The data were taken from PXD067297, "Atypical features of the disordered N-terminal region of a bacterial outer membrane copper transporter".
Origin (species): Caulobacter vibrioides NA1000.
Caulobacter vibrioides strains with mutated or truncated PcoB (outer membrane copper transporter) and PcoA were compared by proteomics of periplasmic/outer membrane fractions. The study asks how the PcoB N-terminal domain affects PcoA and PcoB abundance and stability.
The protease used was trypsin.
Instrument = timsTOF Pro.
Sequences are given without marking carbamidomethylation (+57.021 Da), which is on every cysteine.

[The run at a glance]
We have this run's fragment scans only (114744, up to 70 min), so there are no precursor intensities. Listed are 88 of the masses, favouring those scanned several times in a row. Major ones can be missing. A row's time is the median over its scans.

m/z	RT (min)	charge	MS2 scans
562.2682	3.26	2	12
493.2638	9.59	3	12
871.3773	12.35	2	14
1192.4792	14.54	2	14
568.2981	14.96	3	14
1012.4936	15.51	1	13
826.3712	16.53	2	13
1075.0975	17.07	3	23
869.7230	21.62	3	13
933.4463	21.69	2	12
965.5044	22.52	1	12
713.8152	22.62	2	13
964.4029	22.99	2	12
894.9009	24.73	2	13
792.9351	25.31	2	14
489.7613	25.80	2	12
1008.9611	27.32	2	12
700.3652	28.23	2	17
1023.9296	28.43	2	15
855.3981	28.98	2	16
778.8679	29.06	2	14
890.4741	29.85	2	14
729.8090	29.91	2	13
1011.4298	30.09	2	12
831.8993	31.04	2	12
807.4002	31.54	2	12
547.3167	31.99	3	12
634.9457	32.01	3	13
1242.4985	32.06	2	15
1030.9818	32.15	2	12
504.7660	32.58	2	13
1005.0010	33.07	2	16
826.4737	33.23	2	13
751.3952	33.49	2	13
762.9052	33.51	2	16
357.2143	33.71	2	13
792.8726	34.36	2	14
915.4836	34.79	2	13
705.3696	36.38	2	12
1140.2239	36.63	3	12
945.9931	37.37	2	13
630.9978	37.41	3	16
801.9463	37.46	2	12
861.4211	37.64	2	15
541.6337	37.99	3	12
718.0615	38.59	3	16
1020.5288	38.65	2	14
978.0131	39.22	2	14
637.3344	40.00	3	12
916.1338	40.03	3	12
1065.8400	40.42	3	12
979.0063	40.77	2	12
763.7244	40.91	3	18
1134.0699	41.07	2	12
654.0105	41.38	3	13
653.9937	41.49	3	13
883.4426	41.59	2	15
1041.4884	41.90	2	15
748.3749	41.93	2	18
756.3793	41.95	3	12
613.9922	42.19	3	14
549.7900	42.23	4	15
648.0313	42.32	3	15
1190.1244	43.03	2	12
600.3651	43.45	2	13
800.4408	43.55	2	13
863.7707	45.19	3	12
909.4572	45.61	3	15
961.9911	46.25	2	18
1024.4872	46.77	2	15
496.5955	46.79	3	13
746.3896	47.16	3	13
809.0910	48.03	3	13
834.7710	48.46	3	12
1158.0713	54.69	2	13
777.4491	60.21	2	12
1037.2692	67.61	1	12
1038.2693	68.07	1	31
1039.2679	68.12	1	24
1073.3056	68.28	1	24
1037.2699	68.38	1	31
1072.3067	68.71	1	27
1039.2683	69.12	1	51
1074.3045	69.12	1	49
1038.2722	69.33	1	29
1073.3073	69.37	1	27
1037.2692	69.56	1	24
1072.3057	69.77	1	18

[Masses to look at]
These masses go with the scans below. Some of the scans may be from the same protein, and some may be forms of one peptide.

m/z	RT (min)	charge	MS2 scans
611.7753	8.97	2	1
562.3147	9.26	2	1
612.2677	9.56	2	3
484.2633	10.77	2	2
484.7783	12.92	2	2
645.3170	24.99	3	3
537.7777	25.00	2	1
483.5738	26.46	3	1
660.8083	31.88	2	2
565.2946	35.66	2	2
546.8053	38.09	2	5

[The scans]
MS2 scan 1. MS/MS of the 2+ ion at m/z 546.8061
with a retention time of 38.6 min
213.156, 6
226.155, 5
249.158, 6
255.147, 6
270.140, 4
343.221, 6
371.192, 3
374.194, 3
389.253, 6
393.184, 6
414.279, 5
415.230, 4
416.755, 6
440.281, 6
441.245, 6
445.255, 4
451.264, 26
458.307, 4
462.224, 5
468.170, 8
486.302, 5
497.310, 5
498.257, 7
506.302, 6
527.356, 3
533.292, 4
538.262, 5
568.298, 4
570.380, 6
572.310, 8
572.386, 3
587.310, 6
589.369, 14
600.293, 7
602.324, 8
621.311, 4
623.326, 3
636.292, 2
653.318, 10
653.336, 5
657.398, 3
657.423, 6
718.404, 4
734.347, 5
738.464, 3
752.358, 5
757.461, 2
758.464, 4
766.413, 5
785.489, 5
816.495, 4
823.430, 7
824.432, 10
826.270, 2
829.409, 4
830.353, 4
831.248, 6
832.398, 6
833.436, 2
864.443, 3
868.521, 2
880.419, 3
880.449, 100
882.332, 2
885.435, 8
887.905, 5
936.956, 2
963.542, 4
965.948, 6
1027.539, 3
Proposed peptides:
1) LVGGLSDYLR | 99%
Annotated peaks:
  880.449 y8
  451.264 y3
  653.318 y5
  823.430 y7
  213.156 b2
  440.281 b5
  766.413 y6
  636.292 y5-NH3

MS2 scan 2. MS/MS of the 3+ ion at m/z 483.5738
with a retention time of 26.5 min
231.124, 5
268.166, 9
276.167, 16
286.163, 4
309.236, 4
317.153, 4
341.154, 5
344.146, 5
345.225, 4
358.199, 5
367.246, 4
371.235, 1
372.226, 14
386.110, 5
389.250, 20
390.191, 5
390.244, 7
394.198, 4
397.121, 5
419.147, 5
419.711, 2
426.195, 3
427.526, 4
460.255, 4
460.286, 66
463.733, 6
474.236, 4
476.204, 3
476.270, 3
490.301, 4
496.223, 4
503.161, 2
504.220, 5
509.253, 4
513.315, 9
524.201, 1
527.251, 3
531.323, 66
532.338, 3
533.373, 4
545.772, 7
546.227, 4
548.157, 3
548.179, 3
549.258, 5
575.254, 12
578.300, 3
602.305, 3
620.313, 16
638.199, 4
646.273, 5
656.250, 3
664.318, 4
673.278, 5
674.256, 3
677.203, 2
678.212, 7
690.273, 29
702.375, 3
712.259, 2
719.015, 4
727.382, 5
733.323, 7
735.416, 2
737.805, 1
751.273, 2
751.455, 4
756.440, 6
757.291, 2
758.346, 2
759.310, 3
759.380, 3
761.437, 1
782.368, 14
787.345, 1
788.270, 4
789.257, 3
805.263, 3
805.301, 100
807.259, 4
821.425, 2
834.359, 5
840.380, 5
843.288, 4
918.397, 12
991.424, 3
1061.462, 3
Proposed peptides:
1) KEMGEDDIAAITR | 99%
Annotated peaks:
  805.301 b7
  531.323 y5
  460.286 y4
  690.273 b6
  389.250 y3
  276.167 y2
  372.226 y3-NH3
  575.254 b5
  918.397 b8
  513.315 y5-H2O
  344.146 int(DDI)
  788.270 b7-NH3
  371.235 y3-H2O

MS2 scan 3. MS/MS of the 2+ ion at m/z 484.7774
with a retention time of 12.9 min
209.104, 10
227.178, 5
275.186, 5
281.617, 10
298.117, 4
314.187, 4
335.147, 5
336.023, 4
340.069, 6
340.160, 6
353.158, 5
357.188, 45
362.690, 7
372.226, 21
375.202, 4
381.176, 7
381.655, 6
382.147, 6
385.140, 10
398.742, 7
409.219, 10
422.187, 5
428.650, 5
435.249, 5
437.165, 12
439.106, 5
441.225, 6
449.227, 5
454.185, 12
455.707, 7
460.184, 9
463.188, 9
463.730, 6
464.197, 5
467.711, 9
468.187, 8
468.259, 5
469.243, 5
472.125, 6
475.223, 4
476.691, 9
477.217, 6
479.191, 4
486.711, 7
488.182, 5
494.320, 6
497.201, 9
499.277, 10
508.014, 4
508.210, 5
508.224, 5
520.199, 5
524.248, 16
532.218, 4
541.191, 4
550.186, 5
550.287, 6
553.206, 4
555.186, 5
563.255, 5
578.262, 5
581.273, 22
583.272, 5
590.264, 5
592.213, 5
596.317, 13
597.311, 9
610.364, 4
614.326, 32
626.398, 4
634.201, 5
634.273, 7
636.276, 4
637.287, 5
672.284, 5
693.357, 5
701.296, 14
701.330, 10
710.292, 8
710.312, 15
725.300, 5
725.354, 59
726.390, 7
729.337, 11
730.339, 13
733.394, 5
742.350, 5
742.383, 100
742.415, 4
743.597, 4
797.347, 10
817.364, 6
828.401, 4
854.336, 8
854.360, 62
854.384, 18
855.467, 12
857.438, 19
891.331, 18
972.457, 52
Proposed peptides:
1) LLQQNPGAK | 95%
Annotated peaks:
  742.383 y7
  725.354 y7-NH3
  614.326 y6
  372.226 y4
  855.467 y8
  597.311 y6-NH3
  340.160 int(QNP)
  469.243 y5-NH3
  733.394 b7-H2O
  227.178 b2

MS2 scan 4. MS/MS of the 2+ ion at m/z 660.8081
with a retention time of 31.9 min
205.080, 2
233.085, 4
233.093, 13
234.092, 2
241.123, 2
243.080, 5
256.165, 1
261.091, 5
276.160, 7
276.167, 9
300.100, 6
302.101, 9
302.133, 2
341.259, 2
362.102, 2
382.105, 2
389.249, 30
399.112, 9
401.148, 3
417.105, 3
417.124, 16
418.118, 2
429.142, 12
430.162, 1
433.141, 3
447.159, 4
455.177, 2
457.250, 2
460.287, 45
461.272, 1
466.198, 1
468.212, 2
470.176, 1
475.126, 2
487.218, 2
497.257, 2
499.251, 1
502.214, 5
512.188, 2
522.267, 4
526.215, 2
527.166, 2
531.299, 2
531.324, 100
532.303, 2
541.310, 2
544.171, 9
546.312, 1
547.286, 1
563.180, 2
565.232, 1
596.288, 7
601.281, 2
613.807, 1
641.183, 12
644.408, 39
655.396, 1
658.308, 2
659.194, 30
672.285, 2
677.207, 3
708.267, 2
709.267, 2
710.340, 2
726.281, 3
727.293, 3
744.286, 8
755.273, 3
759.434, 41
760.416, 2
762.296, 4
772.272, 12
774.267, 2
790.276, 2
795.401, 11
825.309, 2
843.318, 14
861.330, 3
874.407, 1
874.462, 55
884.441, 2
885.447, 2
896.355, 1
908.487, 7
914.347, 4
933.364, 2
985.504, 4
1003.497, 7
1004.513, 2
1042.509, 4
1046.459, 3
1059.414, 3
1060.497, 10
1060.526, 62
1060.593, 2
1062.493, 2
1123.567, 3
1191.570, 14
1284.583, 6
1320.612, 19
Against scan 2, the neutral mass is about 128.10 Da lighter. Shared peaks include that scan's y2, y3, y4 and y5. Moved by the same mass: that scan's b5 to 447.159 (b4 here), b7 to 677.207 (b6 here).
Proposed peptides:
1) EMGEDDIAAITR | 99%
Annotated peaks:
  531.324 y5
  1060.526 y10
  874.462 y8
  460.287 y4
  759.434 y7
  644.408 y6
  389.249 y3
  659.194 b6-H2O
  1320.612 prec
  417.124 int(GEDD)
  1191.570 y11
  843.318 b8-H2O
  233.093 a2
  429.142 b4-H2O
  276.167 y2
  544.171 b5-H2O
  302.101 int(GED)
  1003.497 y9
  596.288 y11++
  300.100 b3-H2O
  243.080 b2-H2O
  261.091 b2
  1042.509 y10-H2O
  985.504 y9-H2O
  447.159 b4
  914.347 b9-H2O
  433.141 int(MGED)
  861.330 b8
  677.207 b6
  256.165 int(IAA)

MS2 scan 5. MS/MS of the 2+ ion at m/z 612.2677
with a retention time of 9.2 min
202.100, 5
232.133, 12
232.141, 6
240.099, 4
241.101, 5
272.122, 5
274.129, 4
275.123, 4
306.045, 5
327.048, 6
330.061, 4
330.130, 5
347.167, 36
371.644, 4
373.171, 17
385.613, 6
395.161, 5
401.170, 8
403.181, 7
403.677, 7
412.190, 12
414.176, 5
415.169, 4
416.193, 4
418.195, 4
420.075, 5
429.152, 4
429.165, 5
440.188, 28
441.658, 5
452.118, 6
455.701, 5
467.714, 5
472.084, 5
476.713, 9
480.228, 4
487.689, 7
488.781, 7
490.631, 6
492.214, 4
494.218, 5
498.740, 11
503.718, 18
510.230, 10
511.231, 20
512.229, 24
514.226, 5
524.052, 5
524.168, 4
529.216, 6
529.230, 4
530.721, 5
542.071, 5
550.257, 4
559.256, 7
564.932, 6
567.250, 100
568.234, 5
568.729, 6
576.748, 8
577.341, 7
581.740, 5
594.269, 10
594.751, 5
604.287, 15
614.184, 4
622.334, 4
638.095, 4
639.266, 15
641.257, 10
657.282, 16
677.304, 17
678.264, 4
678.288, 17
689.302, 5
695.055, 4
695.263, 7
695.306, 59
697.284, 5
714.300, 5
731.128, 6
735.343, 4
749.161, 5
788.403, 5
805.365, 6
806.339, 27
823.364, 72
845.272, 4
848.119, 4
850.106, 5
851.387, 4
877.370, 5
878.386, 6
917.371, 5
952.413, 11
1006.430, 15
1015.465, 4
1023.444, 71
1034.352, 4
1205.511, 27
Proposed peptides:
1) AEAEQQGYN[Deamidated]GR | 98%
Annotated peaks:
  567.250 y5
  823.364 y7
  1023.444 y9
  695.306 y6
  347.167 y3
  806.339 y7-NH3
  512.229 y9++
  503.718 y9-NH3++
  678.288 y6-NH3
  373.171 a4
  657.282 b6
  639.266 b6-H2O
  1006.430 y9-NH3
  412.190 y7++
  952.413 y8
  510.230 y4
  476.713 y8++
  401.170 b4
  576.748 y10++
  403.677 y7-NH3++
  232.141 y2
  568.234 y10-NH3++
  697.284 b7-NH3
  714.300 b7
  272.122 b3
  877.370 b8
  330.130 int(EAE)
  529.230 b5

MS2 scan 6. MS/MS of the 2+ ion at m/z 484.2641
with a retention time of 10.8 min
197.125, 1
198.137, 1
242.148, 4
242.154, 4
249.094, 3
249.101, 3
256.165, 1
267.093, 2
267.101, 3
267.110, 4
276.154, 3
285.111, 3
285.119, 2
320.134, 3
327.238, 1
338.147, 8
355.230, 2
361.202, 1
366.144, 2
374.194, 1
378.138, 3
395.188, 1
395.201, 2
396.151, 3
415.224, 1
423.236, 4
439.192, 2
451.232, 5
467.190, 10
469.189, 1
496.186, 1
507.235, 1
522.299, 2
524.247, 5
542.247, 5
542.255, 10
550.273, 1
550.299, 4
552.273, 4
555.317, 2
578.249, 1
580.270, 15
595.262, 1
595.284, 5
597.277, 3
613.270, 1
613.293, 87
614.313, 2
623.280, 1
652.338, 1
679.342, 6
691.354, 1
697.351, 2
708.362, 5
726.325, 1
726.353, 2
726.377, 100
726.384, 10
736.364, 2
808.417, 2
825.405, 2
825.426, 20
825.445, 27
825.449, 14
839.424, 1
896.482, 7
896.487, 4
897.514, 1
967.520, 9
Proposed peptides:
1) AAVLAEHEK | 99%
Annotated peaks:
  726.377 y6
  613.293 y5
  825.445 y7
  542.255 y4
  467.190 int(AEHE)
  967.520 prec
  338.147 int(AEH)
  896.482 y8
  524.247 y4-H2O
  451.232 int(LAEH)
  708.362 y6-H2O
  595.284 y5-H2O
  242.148 b3
  267.110 int(EH)
  396.151 int(EHE)
  276.154 y2
  378.138 int(EHE-H2O)
  320.134 int(AEH-H2O)
  355.230 b4
  555.317 b6
  808.417 y7-NH3
  395.201 y3-H2O
  327.238 a4

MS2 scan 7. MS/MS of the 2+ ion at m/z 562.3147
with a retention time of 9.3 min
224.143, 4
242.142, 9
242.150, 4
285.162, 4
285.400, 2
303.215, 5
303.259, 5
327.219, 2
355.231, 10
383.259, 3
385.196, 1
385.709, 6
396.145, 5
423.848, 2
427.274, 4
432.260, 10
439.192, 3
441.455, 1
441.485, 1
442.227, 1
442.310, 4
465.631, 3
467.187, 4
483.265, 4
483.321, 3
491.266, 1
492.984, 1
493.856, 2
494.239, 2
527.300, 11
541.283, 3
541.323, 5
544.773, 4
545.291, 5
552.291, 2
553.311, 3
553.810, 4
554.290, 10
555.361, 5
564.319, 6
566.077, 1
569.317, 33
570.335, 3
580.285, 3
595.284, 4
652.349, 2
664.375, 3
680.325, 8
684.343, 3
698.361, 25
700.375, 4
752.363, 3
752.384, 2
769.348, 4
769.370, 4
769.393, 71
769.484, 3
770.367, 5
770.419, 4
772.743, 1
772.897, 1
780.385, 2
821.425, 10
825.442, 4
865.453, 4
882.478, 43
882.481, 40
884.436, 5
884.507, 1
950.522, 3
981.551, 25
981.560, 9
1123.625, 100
Relative to scan 6, this peptide measures about 156.10 Da heavier. Recurring here: scan 6's b3 and b4. Moved by the same mass: scan 6's y2 to 432.260 (y3 here), y4 to 698.361 (y5 here), y5 to 769.393 (y6 here), y6 to 882.478 (y7 here), y7 to 981.551 (y8 here).
Proposed peptides:
1) AAVLAEHEKR | 99%
Annotated peaks:
  1123.625 prec
  769.393 y6
  882.478 y7
  569.317 y4
  698.361 y5
  981.551 y8
  355.231 b4
  821.425 b8
  432.260 y3
  303.215 y2
  467.187 int(AEHE)
  865.453 y7-NH3
  224.143 b3-H2O
  553.810 prec-NH3++
  242.150 b3
  752.363 y6-NH3
  553.311 prec-H2O++
  552.291 y4-NH3
  385.196 y6++

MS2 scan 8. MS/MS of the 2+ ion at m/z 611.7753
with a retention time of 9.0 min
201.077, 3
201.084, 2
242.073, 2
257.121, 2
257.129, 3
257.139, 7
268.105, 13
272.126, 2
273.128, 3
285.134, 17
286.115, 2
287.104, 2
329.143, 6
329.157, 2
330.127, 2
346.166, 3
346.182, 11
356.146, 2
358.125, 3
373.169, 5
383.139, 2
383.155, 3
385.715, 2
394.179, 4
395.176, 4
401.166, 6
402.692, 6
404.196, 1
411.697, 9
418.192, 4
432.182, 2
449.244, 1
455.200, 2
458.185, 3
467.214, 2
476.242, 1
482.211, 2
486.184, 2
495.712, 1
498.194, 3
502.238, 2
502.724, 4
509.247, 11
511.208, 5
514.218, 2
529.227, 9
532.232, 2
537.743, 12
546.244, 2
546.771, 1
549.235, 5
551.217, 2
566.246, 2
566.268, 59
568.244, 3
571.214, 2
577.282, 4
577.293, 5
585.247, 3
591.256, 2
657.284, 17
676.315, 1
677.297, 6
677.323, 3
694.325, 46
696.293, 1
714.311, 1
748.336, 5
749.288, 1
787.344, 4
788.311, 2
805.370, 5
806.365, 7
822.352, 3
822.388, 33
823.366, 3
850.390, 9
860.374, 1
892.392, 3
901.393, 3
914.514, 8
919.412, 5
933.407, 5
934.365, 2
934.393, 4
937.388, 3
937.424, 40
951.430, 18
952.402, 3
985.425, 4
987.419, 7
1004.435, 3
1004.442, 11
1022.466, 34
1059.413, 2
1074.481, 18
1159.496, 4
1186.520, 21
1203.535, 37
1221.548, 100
Against scan 5, the neutral mass is about 0.98 Da lighter. Shared peaks include that scan's b3, b4, b5, b6 and b7. Shifted by that mass: scan 5's y3 to 346.182, y4 to 509.247, y5 to 566.268, y6 to 694.325, y7 to 822.388.
Proposed peptides:
1) AEAEQQGYNGR | 99%
Annotated peaks:
  566.268 y5
  694.325 y6
  1022.466 y9
  822.388 y7
  951.430 y8
  657.284 b6
  346.182 y3
  509.247 y4
  1004.442 y9-H2O
  411.697 y7++
  529.227 b5
  401.166 b4
  329.143 int(AEQ)
  677.297 y6-NH3
  373.169 a4
  511.208 b5-H2O
  549.235 y5-NH3
  933.407 y8-H2O
  934.393 y8-NH3
  502.724 y9-H2O++
  383.155 b4-H2O
  458.185 int(EAEQ)
  201.084 b2
  329.157 y3-NH3
  330.127 int(EAE)
  272.126 b3
  467.214 y8-H2O++
  696.293 b7-H2O
  714.311 b7
Probable second peptide in the scan: FHSTGDTETAR, charge 2, m/z 611.28; its peaks: b2 285.134, y5 577.293, y8 850.390, y9 937.424, y10 1074.481

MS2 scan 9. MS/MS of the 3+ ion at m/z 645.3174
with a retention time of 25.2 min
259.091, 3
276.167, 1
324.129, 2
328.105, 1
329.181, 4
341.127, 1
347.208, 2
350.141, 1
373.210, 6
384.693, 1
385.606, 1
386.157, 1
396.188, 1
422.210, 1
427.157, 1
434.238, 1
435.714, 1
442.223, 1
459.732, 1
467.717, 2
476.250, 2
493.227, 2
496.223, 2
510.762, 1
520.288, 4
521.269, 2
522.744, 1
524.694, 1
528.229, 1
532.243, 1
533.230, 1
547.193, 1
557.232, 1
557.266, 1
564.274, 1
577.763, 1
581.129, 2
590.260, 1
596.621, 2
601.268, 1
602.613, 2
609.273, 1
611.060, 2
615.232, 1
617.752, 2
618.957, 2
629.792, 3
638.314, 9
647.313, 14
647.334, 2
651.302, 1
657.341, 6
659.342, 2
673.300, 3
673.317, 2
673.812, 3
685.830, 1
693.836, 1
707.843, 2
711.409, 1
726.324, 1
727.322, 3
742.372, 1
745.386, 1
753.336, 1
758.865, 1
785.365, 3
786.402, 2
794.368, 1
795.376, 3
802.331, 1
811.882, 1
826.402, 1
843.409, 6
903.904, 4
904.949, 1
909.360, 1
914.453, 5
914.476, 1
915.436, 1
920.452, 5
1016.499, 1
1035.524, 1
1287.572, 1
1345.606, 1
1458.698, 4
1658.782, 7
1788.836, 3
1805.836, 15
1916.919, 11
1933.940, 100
Proposed peptides:
1) KFAELSNETAGEHFTPR | 99%
Annotated peaks:
  1933.940 prec
  1805.836 y16
  1658.782 y15
  843.409 y7
  657.341 y5
  914.453 y8
  520.288 y4
  329.181 y5++
  1458.698 y13
  1788.836 y16-NH3
  785.365 y14-H2O++
  629.792 y11++
  673.317 y12++
  707.843 b13++
  347.208 b3
  324.129 int(GEH)
  476.250 b4
  786.402 y6
  659.342 b6-NH3
  1345.606 y12
  794.368 y14++
  422.210 y7++
  510.762 b9++
  384.693 y6-H2O++
  276.167 b2

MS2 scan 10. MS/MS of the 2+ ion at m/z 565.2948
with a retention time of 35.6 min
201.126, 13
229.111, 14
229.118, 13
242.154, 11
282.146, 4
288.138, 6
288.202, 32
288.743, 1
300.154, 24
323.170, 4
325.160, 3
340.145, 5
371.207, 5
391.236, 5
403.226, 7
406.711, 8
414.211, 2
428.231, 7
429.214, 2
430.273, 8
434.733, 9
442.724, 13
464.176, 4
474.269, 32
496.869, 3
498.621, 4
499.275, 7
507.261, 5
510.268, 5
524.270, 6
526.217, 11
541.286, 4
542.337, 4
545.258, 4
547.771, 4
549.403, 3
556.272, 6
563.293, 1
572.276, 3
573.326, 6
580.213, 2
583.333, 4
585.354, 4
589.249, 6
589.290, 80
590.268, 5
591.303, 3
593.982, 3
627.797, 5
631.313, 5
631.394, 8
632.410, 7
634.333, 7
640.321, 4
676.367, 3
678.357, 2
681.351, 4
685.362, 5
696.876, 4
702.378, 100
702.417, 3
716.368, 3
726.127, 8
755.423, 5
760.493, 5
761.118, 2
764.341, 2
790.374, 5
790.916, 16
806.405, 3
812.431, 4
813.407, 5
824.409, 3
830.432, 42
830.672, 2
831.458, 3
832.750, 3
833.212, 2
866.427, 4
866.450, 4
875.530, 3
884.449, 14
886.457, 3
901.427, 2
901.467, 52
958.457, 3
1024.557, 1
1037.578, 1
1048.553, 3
Proposed peptides:
1) DLAQIDADLR | 99%
Annotated peaks:
  702.378 y6
  589.290 y5
  901.467 y8
  830.432 y7
  288.202 y2
  474.269 y4
  300.154 b3
  884.449 y8-NH3
  229.118 b2
  201.126 a2
  442.724 y8-NH3++
  406.711 y7-H2O++
  403.226 y3
  499.275 y9-NH3++
  524.270 b5-NH3
  685.362 y6-NH3
  813.407 y7-NH3
  812.431 y7-H2O
  282.146 b3-H2O
  572.276 y5-NH3

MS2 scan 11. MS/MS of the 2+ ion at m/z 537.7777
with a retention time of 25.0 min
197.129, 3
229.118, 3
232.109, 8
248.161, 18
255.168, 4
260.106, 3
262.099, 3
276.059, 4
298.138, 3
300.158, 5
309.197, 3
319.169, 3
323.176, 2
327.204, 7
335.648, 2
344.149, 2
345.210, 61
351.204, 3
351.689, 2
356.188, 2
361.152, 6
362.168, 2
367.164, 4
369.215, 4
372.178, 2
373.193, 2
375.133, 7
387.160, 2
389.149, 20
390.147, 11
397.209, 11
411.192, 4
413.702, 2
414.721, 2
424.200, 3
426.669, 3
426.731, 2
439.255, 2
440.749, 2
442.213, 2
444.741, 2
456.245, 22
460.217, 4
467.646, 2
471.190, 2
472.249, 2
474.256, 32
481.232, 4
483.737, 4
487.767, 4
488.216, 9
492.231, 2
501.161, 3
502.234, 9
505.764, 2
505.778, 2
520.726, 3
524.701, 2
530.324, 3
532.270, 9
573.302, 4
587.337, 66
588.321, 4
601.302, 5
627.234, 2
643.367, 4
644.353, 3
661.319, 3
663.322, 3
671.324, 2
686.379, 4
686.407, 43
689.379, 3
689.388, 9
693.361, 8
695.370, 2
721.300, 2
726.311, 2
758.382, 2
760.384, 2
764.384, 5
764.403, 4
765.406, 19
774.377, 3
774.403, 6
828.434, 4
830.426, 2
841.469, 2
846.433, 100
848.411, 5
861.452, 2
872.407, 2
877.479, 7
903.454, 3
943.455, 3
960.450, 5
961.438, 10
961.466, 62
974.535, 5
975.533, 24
Proposed peptides:
1) LDCVLEPTK | 99%
Annotated peaks:
  846.433 y7
  587.337 y5
  961.466 y8
  345.210 y3
  686.407 y6
  474.256 y4
  456.245 y4-H2O
  389.149 b3
  248.161 y2
  488.216 b4
  502.234 int(CVLE)
  232.109 int(CV-CO)
  375.133 int(DCV)
  327.204 y3-H2O
  361.152 a3
  601.302 b5
  481.232 y8++
  573.302 a5
  828.434 y7-H2O
  943.455 y8-H2O
  229.118 b2
  260.106 int(CV)
  439.255 int(VLEP)
  414.721 y7-H2O++
  373.193 int(CVL)

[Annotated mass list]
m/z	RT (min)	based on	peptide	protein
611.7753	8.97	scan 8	AEAEQQGYNGR	site-specific DNA-methyltransferase (adenine-specific) (A0A0H3C6A9)
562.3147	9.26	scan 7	AAVLAEHEKR	site-specific DNA-methyltransferase (adenine-specific) (A0A0H3C6A9)
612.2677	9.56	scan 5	AEAEQQGYN[Deamidated]GR	site-specific DNA-methyltransferase (adenine-specific) (A0A0H3C6A9)
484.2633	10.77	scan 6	AAVLAEHEK	site-specific DNA-methyltransferase (adenine-specific) (A0A0H3C6A9)
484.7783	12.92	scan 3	LLQQNPGAK	site-specific DNA-methyltransferase (adenine-specific) (A0A0H3C6A9)
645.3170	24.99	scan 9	KFAELSNETAGEHFTPR	site-specific DNA-methyltransferase (adenine-specific) (A0A0H3C6A9)
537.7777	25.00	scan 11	LDCVLEPTK	site-specific DNA-methyltransferase (adenine-specific) (A0A0H3C6A9)
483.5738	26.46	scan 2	KEMGEDDIAAITR	site-specific DNA-methyltransferase (adenine-specific) (A0A0H3C6A9)
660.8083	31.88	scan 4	EMGEDDIAAITR	site-specific DNA-methyltransferase (adenine-specific) (A0A0H3C6A9)
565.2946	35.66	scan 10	DLAQIDADLR	site-specific DNA-methyltransferase (adenine-specific) (A0A0H3C6A9)
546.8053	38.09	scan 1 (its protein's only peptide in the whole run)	LVGGLSDYLR	DUF2164 domain-containing protein (A0A0H3C4N2) (rests on one peptide)

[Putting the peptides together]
- Scans 2, 3, 4, 5, 6, 7, 8, 9, 10 and 11: 9 peptides of site-specific DNA-methyltransferase (adenine-specific) (CCNA_00656, A0A0H3C6A9). These scans cover residues 39-57, 163-179, 224-232, 300-310, 430-442 and 587-596 of its 611 residues.